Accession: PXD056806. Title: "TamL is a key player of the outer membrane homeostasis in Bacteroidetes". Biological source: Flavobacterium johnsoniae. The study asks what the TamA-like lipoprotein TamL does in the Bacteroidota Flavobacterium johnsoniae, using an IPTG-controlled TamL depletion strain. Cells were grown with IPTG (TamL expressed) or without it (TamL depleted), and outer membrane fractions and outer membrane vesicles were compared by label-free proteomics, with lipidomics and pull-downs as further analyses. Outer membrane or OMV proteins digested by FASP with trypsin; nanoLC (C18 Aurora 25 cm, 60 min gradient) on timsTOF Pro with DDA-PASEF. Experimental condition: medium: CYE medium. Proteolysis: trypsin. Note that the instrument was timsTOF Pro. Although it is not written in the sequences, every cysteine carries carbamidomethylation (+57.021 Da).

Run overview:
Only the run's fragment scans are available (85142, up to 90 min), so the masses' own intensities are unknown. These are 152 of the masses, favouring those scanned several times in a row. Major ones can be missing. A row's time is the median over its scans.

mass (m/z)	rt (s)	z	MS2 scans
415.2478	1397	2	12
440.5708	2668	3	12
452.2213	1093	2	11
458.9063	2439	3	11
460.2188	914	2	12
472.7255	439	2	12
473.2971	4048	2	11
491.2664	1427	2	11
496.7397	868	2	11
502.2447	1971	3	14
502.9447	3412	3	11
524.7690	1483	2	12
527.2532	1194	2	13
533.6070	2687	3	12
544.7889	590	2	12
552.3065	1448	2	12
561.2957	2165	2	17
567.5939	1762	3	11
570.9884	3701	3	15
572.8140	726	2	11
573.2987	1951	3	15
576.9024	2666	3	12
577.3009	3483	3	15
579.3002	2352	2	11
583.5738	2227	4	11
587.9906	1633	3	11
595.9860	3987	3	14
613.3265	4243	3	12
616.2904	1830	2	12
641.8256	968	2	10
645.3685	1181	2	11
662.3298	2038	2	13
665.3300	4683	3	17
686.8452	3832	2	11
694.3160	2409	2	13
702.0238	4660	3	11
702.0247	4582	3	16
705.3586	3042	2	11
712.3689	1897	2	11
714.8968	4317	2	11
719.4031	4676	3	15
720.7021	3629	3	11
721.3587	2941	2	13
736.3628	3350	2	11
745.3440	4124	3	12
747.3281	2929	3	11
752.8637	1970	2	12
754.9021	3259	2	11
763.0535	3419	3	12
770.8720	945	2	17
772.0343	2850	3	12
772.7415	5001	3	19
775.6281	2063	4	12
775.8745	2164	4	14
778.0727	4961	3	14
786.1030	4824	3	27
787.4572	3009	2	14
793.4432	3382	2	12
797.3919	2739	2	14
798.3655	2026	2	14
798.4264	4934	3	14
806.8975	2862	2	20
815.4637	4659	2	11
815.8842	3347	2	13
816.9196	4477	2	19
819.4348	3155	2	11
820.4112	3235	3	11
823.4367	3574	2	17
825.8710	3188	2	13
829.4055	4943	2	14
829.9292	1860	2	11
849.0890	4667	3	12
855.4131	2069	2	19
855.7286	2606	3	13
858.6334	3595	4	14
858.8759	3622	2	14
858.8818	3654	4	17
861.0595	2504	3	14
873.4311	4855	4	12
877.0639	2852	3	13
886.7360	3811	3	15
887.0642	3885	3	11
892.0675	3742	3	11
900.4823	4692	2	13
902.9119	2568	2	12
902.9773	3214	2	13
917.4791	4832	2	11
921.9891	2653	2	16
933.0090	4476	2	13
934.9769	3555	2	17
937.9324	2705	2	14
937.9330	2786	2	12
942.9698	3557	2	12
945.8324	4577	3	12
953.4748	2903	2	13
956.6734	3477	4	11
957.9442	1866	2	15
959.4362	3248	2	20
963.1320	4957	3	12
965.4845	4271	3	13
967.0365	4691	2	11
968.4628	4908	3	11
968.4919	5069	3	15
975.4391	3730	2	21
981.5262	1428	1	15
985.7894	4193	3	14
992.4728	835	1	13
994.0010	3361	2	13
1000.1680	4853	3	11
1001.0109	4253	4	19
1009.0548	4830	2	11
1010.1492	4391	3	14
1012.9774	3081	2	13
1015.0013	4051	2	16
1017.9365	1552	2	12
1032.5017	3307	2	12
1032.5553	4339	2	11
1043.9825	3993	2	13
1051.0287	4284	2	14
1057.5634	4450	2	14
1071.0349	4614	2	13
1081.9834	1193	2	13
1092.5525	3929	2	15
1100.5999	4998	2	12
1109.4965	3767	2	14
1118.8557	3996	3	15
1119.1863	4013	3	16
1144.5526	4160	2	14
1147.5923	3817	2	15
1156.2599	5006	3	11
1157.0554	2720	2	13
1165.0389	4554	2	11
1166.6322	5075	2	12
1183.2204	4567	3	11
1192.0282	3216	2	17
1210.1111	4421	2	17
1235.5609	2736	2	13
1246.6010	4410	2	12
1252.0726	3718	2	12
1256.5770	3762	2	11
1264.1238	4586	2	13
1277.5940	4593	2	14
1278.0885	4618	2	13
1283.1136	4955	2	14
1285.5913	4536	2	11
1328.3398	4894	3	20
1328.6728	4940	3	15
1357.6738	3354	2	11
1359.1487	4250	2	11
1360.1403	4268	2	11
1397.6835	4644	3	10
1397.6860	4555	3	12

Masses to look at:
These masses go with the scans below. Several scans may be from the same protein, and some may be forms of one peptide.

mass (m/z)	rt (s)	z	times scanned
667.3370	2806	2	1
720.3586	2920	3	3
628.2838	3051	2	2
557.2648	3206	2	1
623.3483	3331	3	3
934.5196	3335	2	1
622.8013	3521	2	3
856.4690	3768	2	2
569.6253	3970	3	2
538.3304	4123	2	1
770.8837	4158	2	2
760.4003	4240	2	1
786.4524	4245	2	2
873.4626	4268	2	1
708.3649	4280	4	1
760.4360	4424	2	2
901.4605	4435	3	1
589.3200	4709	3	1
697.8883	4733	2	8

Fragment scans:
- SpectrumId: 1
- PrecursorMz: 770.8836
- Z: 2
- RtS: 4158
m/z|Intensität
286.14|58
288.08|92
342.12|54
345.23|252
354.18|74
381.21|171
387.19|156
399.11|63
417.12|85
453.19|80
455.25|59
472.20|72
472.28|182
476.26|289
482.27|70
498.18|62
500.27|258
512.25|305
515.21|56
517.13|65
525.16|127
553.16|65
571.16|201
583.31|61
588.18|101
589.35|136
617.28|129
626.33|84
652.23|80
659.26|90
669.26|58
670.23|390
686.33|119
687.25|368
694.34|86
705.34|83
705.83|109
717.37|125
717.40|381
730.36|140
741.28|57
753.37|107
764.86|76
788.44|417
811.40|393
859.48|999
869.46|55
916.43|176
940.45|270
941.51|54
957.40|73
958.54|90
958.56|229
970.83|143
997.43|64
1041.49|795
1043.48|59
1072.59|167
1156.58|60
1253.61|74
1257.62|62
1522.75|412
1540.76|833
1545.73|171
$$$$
Peaks accounted for:
381.21: y3 +SFK
512.25: y4 +M
811.40: y7 +GEI
940.45: y8 +E
1041.49: y9 +T
286.14: b3 +IGD
387.19: b4 +T
500.27: b5 +L
730.36: b7 +TE
916.43: b9 +GE
705.34: y13-H2O²⁺
705.83: y13-NH3²⁺
583.31: b6-H2O
472.28: a5
1540.76: parent
Top candidate: IGDTLTEGEIMSFK
Confidence in the match: 0.99

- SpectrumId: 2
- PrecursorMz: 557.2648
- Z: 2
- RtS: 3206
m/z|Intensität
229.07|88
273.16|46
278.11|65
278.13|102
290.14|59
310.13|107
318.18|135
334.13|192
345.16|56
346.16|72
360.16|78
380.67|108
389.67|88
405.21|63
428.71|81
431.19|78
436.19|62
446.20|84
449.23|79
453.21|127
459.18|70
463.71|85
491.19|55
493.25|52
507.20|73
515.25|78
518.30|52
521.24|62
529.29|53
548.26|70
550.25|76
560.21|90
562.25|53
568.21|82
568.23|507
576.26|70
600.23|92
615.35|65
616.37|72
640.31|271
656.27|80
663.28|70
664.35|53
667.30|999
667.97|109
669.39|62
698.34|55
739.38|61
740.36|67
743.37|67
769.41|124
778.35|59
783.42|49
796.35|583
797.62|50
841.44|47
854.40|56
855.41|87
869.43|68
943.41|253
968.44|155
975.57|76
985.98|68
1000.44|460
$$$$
Peaks accounted for:
290.14: y2 +DR
453.21: y3 +Y
568.23: y4 +D
667.30: y5 +V
796.35: y6 +E
943.41: y7 +F
1000.44: y8 +G
318.18: b3 +LGF
436.19: y3-NH3
778.35: y6-H2O
389.67: y6-H2O²⁺
548.26: parent-H2O²⁺
Top candidate: LGFEVDYDR
Confidence in the match: 0.99
Likely interfering peptide: FNDVFNTMK (2+, m/z 558.26): y5 640.31, y6 739.38, y7 854.40, y8 968.44

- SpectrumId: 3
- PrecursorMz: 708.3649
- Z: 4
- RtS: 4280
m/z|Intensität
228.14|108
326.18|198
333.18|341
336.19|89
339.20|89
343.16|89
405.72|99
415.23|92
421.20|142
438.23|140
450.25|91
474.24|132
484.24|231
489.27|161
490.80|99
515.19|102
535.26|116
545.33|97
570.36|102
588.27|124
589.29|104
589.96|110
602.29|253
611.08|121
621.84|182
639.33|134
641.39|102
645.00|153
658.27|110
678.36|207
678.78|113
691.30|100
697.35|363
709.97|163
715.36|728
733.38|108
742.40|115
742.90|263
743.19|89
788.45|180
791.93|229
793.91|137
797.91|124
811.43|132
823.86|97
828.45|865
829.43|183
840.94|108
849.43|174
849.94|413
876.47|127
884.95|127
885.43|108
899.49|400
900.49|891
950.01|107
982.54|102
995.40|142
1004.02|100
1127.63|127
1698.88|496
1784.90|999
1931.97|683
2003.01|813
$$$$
Peaks accounted for:
333.18: y3 +GEK
545.33: y5 +IV
788.45: y7 +DK
1127.63: y10 +PEL
678.36: y12²⁺ +NN
742.40: y13²⁺ +Q
791.93: y14²⁺ +V
849.43: y15²⁺ +D
1784.90: y16 +S
1931.97: y17 +F
2003.01: y18 +A
715.36: b6
828.45: b7 +I
899.49: b8 +A
450.25: b8²⁺
733.38: y13-H2O²⁺
840.94: y15-NH3²⁺
339.20: b3-NH3
697.35: b6-H2O
811.43: b7-NH3
405.72: b7-H2O²⁺
228.14: internal-NI
343.16: internal-DVQ
Top candidate: KNIEETIAFSDVQNNPELDKIVGEK
Confidence in the match: 0.99

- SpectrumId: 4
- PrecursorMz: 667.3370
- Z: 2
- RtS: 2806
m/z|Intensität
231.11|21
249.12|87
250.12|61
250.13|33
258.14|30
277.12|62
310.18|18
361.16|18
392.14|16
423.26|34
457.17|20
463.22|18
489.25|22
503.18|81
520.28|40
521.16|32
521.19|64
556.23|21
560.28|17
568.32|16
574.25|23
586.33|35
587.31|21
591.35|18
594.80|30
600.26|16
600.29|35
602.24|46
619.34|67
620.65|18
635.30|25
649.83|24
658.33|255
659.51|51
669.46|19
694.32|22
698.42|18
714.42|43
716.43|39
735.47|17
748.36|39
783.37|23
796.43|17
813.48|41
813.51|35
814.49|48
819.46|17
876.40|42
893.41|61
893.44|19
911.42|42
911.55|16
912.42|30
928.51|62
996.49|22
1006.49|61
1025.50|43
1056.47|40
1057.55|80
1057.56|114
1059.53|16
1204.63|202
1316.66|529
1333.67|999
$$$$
Peaks accounted for:
310.18: y2 +YK
423.26: y3 +I
586.33: y4 +Y
714.42: y5 +K
813.48: y6 +V
928.51: y7 +D
1057.56: y8 +E
1204.63: y9 +F
277.12: b2 +EF
521.19: b4 +ED
748.36: b6 +VK
911.42: b7 +Y
568.32: y4-H2O
520.28: y8-H2O²⁺
503.18: b4-H2O
602.24: b5-H2O
893.41: b7-H2O
1006.49: b8-H2O
249.12: a2
658.33: parent-H2O²⁺
1333.67: parent
392.14: internal-FED
Top candidate: EFEDVKYIYK
Confidence in the match: 0.99

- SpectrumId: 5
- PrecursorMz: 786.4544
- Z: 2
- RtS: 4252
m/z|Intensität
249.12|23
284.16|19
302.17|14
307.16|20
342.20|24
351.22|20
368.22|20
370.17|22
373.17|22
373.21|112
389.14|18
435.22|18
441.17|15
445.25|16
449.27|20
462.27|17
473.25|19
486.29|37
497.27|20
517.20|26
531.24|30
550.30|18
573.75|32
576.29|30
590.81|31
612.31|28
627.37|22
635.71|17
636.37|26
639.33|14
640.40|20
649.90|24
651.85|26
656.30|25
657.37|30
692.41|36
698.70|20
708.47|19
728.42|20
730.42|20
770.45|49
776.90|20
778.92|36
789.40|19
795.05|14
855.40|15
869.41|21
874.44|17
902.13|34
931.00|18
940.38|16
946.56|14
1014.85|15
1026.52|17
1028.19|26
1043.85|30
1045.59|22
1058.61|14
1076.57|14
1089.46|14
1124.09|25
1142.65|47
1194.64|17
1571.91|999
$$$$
Peaks accounted for:
373.21: y3 +PEK
486.29: y4 +L
728.42: y6 +EL
1045.59: y9 +IGF
1142.65: y10 +P
692.41: y12²⁺ +IK
302.17: b3 +TSI
640.40: b6 +KPI
627.37: y11-NH3²⁺
284.16: b3-H2O
1571.91: parent
Top candidate: TSIKPIGFELLPEK
Confidence in the match: 0.90

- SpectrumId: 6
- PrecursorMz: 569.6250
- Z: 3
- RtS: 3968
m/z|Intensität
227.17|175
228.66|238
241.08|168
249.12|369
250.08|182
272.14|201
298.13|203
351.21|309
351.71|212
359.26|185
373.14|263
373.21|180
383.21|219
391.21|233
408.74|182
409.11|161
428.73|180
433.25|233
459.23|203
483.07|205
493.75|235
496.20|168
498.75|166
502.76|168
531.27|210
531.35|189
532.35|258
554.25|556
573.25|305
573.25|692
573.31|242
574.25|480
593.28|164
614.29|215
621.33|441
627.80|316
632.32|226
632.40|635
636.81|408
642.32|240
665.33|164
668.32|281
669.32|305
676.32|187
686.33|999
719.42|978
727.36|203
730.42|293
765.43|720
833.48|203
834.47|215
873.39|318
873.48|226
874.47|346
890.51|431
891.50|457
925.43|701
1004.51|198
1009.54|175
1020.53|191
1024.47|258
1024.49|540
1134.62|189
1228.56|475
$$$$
Peaks accounted for:
359.26: y3 +VIK
531.35: y5 +TA
632.40: y6 +T
719.42: y7 +S
833.48: y8 +N
890.51: y9 +G
1134.62: y11 +LM
573.25: b5
686.33: b6 +L
351.21: y7-H2O²⁺
351.71: y7-NH3²⁺
873.48: y9-NH3
1004.51: y10-NH3
502.76: y10-NH3²⁺
668.32: b6-H2O
669.32: b6-NH3
373.14: internal-EQD
373.21: internal-TTAV
574.25: b5 M+1
891.50: y9 M+1
Top candidate: SLEQDLMGNSTTAVIK
Confidence in the match: 0.99

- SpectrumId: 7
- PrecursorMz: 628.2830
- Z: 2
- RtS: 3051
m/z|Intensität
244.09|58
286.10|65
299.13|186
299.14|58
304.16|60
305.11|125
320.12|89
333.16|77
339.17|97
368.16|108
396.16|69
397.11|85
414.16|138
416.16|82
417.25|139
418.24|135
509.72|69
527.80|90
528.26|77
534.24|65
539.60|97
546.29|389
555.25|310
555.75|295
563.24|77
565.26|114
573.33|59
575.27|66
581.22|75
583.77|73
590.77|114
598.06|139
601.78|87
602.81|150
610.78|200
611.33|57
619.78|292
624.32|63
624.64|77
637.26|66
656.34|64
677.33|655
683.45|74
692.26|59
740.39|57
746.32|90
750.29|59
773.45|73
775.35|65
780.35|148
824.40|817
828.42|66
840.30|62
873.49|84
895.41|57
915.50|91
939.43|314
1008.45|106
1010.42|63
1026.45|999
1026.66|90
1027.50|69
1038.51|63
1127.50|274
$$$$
Peaks accounted for:
304.16: y2 +ER
417.25: y3 +I
546.29: y4 +E
677.33: y5 +M
339.17: y5²⁺
824.40: y6 +F
939.43: y7 +D
1026.45: y8 +S
1127.50: y9 +T
1008.45: y8-H2O
555.25: y9-H2O²⁺
555.75: y9-NH3²⁺
590.77: y10-H2O²⁺
299.13: b4-H2O
414.16: b5-H2O
692.26: b7-H2O
619.78: parent-NH3²⁺
Top candidate: GATSDFMEIER
Confidence in the match: 0.99

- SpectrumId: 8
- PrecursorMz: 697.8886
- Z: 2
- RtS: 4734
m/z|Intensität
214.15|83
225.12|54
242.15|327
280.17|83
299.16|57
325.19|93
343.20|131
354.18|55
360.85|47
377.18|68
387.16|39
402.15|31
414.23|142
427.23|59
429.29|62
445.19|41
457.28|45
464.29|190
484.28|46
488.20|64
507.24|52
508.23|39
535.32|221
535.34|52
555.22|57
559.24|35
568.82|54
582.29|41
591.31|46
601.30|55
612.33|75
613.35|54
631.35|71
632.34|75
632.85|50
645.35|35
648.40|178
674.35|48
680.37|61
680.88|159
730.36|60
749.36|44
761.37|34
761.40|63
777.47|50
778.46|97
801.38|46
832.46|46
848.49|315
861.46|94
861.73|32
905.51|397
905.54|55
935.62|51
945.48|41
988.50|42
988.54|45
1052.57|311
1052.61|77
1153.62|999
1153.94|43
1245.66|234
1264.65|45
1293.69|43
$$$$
Peaks accounted for:
464.29: y4
535.32: y5 +A
648.40: y6 +I
848.49: y8 +AE
905.51: y9 +G
1052.57: y10 +F
1153.62: y11 +T
242.15: b2 +LQ
343.20: b3 +T
988.50: b10
1264.65: y12-NH3
632.34: y12-H2O²⁺
225.12: b2-NH3
325.19: b3-H2O
601.30: b6-NH3
214.15: a2
377.18: internal-QTF
Top candidate: LQTFGAEIAGLFK
Confidence in the match: 0.99

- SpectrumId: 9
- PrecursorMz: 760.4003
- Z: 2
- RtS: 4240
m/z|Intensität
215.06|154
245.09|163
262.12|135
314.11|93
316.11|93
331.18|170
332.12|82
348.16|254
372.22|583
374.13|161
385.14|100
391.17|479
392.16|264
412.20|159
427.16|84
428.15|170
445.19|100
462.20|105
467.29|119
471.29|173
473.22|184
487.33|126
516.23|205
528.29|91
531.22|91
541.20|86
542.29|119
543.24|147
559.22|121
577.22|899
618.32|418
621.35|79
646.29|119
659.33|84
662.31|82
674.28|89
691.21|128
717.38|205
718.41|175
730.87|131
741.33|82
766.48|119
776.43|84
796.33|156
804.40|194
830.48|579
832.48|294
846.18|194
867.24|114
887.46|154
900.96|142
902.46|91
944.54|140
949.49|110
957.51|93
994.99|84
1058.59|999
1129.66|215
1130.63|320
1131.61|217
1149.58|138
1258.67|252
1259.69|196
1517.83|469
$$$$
Peaks accounted for:
372.22: y3 +PQK
471.29: y4 +V
618.32: y5 +M(+15.99)
717.38: y6 +V
830.48: y7 +L
1058.59: y9 +DI
1258.67: y11 +EA
262.12: b2 +NF
391.17: b3 +E
462.20: b4 +A
577.22: b5 +D
902.46: b8 +ILV
766.48: y7-CH4SO
245.09: b2-NH3
374.13: b3-NH3
559.22: b5-H2O
316.11: internal-EAD
Top candidate: NFEADILVM(+15.99)VPQK
Confidence in the match: 0.99

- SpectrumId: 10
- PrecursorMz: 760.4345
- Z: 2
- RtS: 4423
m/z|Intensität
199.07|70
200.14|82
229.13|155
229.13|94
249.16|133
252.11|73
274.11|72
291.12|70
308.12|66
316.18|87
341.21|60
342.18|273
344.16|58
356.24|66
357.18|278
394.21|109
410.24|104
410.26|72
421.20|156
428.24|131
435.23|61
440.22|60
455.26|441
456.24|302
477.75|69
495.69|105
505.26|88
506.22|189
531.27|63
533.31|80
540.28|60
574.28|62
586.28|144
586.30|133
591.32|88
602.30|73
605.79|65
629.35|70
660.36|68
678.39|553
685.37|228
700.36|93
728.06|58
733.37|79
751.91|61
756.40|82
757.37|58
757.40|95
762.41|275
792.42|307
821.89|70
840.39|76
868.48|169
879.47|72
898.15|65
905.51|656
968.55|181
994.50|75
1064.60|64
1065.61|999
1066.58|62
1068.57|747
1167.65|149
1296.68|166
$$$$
Peaks accounted for:
586.30: y5
685.37: y6 +V
756.40: y7 +A
968.55: y9 +VL
1065.61: y10 +P
533.31: y10²⁺
342.18: b3 +NLN
455.26: b4 +I
229.13: y2-NH3
200.14: a2
440.22: internal-VPEN
Top candidate: NLNIPVLAVPENAR
Confidence in the match: 0.90

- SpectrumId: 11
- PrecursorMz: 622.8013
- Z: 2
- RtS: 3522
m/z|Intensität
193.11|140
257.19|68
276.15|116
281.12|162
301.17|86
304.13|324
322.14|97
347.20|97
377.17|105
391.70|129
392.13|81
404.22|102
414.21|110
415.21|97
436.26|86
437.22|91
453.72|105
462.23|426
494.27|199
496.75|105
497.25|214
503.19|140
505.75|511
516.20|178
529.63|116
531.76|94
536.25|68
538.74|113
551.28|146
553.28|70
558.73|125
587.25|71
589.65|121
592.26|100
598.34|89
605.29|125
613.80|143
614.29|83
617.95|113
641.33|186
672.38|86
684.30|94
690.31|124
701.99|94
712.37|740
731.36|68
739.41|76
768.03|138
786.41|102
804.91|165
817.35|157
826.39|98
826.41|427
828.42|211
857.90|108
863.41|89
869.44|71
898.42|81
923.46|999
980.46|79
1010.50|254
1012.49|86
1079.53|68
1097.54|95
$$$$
Peaks accounted for:
276.15: y2 +EK
347.20: y3 +A
494.27: y4 +F
641.33: y5 +F
712.37: y6 +A
826.41: y7 +N
923.46: y8 +P
462.23: y8²⁺
1010.50: y9 +S
505.75: y9²⁺
1097.54: y10 +S
322.14: b3 +FSS
898.42: b8
453.72: y8-NH3²⁺
496.75: y9-H2O²⁺
497.25: y9-NH3²⁺
1079.53: y10-H2O
304.13: b3-H2O
516.20: b5-NH3
587.25: b6-NH3
613.80: parent-H2O²⁺
614.29: parent-NH3²⁺
437.22: internal-AFFA
Top candidate: FSSPNAFFAEK
Confidence in the match: 0.99

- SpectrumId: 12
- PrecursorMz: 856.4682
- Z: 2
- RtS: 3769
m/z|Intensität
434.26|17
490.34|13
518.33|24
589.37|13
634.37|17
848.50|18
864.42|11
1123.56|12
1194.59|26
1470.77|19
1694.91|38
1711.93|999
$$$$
Peaks accounted for:
434.26: y4
634.37: y6 +SL
848.50: y8 +TL
1123.56: y10 +CD
1194.59: y11 +A
1470.77: y13 +LY
518.33: b4
589.37: b5 +A
864.42: b7 +CD
490.34: a4
1711.93: parent
Top candidate: KILYACDTLSLSSIK
Confidence in the match: 0.90

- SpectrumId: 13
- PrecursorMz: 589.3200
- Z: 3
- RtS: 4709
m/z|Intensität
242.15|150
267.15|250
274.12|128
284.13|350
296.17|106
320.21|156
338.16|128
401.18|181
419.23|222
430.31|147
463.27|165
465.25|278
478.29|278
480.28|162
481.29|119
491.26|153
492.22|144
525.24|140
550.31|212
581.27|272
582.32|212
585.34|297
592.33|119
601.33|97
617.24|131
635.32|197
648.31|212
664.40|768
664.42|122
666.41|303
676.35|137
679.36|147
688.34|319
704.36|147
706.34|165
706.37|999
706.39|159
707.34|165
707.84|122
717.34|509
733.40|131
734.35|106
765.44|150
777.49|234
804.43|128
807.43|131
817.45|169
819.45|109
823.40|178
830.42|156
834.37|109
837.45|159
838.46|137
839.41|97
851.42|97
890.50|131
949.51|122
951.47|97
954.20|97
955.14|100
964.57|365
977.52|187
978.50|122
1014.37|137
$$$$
Peaks accounted for:
478.29: y4
592.33: y5 +N
706.37: y6 +N
819.45: y7 +L
890.50: y8 +A
977.52: y9 +S
242.15: b2 +IQ
585.34: b5 +PVF
Top candidate: IQPVFFGSALNNFGVR
Confidence in the match: 0.90

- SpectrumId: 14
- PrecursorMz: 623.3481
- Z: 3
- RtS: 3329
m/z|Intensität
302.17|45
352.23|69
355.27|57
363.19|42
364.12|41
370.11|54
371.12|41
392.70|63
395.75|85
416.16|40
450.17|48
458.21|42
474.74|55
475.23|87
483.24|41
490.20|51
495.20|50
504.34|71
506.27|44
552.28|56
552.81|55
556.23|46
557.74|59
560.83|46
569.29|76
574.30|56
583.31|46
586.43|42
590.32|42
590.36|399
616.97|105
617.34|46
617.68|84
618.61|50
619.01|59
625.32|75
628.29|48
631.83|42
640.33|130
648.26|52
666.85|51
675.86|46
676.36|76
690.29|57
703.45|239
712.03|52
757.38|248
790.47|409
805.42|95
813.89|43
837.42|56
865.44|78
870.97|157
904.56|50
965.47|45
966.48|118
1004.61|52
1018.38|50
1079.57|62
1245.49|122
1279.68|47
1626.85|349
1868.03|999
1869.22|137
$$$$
Against scan 12, the neutral mass is about 156.10 Da heavier. Moved by the same mass: scan 12's y4 to 590.36 (y5 here), y6 to 790.47 (y7 here), y8 to 1004.61 (y9 here), y10 to 1279.68 (y11 here), y13 to 1626.85 (y14 here).
Peaks accounted for:
590.36: y5
703.45: y6 +L
352.23: y6²⁺
790.47: y7 +S
395.75: y7²⁺
1004.61: y9 +TL
1279.68: y11 +CD
640.33: y11²⁺
675.86: y12²⁺ +A
757.38: y13²⁺ +Y
1626.85: y14 +L
355.27: b3 +KIL
965.47: b8
483.24: b8²⁺
583.31: b10²⁺ +LS
631.83: y11-NH3²⁺
666.85: y12-H2O²⁺
805.42: y14-NH3²⁺
574.30: b10-H2O²⁺
617.34: parent-H2O³⁺
617.68: parent-NH3³⁺
1868.03: parent
302.17: internal-TLS
Top candidate: KILYACDTLSLSSIKR
Confidence in the match: 0.99

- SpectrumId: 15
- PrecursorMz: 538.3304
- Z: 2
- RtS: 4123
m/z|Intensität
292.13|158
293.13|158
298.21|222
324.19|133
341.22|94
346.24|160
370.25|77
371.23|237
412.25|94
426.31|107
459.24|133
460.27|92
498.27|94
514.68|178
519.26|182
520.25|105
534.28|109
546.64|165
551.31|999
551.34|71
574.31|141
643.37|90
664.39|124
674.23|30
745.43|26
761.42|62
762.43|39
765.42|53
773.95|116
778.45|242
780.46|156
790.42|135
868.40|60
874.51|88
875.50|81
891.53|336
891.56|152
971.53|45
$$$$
Peaks accounted for:
551.31: y4
664.39: y5 +L
778.45: y6 +N
891.53: y7 +L
298.21: b3 +ALL
412.25: b4 +N
371.23: y3-NH3
534.28: y4-NH3
324.19: y5-NH3²⁺
761.42: y6-NH3
874.51: y7-NH3
292.13: internal-YQ
341.22: internal-LLN
519.26: internal-NLYQ
Top candidate: ALLNLYQIK
Confidence in the match: 0.99

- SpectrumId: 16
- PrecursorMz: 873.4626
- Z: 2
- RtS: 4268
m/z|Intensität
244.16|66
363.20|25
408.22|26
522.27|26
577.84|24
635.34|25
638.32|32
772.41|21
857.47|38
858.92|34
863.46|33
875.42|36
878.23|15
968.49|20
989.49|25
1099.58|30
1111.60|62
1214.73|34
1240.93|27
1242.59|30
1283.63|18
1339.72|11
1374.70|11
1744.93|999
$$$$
Peaks accounted for:
244.16: y2 +PK
635.34: y5 +EVY
863.46: y7 +ID
1111.60: b9
1339.72: b11 +EV
Top candidate: LREELELIDEVYPK
Confidence in the match: 0.90

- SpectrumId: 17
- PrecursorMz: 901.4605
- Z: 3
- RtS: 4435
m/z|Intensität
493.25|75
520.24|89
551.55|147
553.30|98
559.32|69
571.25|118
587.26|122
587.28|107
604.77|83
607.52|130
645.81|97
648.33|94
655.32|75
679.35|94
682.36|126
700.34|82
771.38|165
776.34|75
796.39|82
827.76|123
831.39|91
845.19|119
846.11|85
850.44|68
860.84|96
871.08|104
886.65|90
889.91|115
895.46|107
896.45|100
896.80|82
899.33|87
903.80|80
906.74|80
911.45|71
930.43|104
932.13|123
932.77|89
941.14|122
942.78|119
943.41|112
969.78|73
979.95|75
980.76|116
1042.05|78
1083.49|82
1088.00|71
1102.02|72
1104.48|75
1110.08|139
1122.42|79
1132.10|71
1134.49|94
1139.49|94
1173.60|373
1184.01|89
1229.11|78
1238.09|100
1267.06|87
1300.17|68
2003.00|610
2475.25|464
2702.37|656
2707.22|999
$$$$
Peaks accounted for:
2003.00: y18
1173.60: y21²⁺ +ETI
2475.25: y22 +E
1238.09: y22²⁺
587.26: b5
700.34: b6 +I
771.38: b7 +A
1229.11: y22-H2O²⁺
895.46: parent-H2O³⁺
Top candidate: NIEETIAFSDVQNNPELDKIVGEK
Confidence in the match: 0.60

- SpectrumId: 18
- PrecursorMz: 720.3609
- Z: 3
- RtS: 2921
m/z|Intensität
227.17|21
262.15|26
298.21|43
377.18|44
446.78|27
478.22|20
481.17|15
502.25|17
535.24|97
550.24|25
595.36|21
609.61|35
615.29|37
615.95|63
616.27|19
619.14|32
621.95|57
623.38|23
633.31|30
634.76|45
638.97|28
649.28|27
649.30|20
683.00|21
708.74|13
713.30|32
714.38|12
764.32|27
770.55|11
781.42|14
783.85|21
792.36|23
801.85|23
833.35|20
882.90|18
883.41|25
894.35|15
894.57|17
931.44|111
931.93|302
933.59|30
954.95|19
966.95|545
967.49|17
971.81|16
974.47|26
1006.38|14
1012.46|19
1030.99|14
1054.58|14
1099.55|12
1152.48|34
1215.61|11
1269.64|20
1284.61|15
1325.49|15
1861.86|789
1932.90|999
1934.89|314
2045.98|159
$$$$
Peaks accounted for:
377.18: y3 +DSR
478.22: y4 +T
535.24: y5 +G
649.28: y6 +N
764.32: y7 +D
1152.48: y11
227.17: b2 +LI
298.21: b3 +A
623.38: b6 +PVE
446.78: b8²⁺ +LR
Top candidate: LIAPVELRNGTTEDNGTDSR as its M+1 isotope
Confidence in the match: 0.90

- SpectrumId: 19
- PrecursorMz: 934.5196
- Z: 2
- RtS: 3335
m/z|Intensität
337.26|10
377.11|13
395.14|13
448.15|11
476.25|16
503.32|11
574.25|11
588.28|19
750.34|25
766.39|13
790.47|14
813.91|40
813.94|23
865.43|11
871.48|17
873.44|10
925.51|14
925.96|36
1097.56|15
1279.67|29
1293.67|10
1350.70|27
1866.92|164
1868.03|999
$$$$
Against scan 12, the neutral mass is about 156.10 Da heavier. Shifted by that mass: scan 12's y6 to 790.47 (y7 here), y10 to 1279.67 (y11 here), y11 to 1350.70 (y12 here).
Peaks accounted for:
503.32: y4
790.47: y7 +SLS
1279.67: y11
1350.70: y12 +A
813.94: y14²⁺ +LY
337.26: b3-H2O
925.51: parent-H2O²⁺
1868.03: parent
Top candidate: KILYACDTLSLSSIKR
Confidence in the match: 0.90

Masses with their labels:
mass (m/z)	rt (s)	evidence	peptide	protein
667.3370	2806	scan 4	EFEDVKYIYK	UspA domain protein (A5FEX1)
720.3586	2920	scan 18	LIAPVELRNGTTEDNGTDSR as its M+1 isotope	DUF3570 domain-containing protein (A0A1M5W928)
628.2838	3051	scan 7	GATSDFMEIER	prfC
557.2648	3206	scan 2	LGFEVDYDR	dGTPase (A0A1M5GH98)
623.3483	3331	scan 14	KILYACDTLSLSSIKR	UspA domain protein (A5FEX1)
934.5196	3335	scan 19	KILYACDTLSLSSIKR	UspA domain protein (A5FEX1)
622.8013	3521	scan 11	FSSPNAFFAEK	prfC
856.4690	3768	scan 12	KILYACDTLSLSSIK	UspA domain protein (A5FEX1)
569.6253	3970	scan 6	SLEQDLMGNSTTAVIK	UspA domain protein (A5FEX1)
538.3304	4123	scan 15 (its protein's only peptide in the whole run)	ALLNLYQIK	CDP-glycerol:poly(Glycerophosphate) glycerophosphotransferase (A5FHP5) (rests on one peptide)
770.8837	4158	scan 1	IGDTLTEGEIMSFK	prfC
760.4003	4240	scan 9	NFEADILVM(+15.99)VPQK	UspA domain protein (A5FEX1)
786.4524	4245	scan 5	TSIKPIGFELLPEK	ADP-ribose pyrophosphatase YjhB, NUDIX family (A0A1M5HER6)
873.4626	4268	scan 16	LREELELIDEVYPK	prfC
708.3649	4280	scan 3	KNIEETIAFSDVQNNPELDKIVGEK	prfC
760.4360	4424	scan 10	NLNIPVLAVPENAR	UspA domain protein (A5FEX1) (or a close relative)
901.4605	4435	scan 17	NIEETIAFSDVQNNPELDKIVGEK (uncertain)	prfC, if the peptide is right
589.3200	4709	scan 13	IQPVFFGSALNNFGVR	prfC
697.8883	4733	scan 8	LQTFGAEIAGLFK	UspA domain protein (A5FEX1)

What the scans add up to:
- Scans 1, 3, 7, 11, 13 and 16: 6 peptides of Peptide chain release factor 3 (prfC, A0A1M6S857). These scans cover residues 51-61, 196-220, 225-238, 249-264, 340-350 and 373-386 of its 530 residues. Scan 17 may belong here too.
- Scans 4, 6, 8, 9, 10, 12, 14 and 19: 7 peptides of UspA domain protein (Fjoh_3232, A5FEX1). These scans cover residues 68-80, 116-145, 151-166, 209-218 and 235-247 of its 277 residues. 1 of the peptides could also come from a close relative.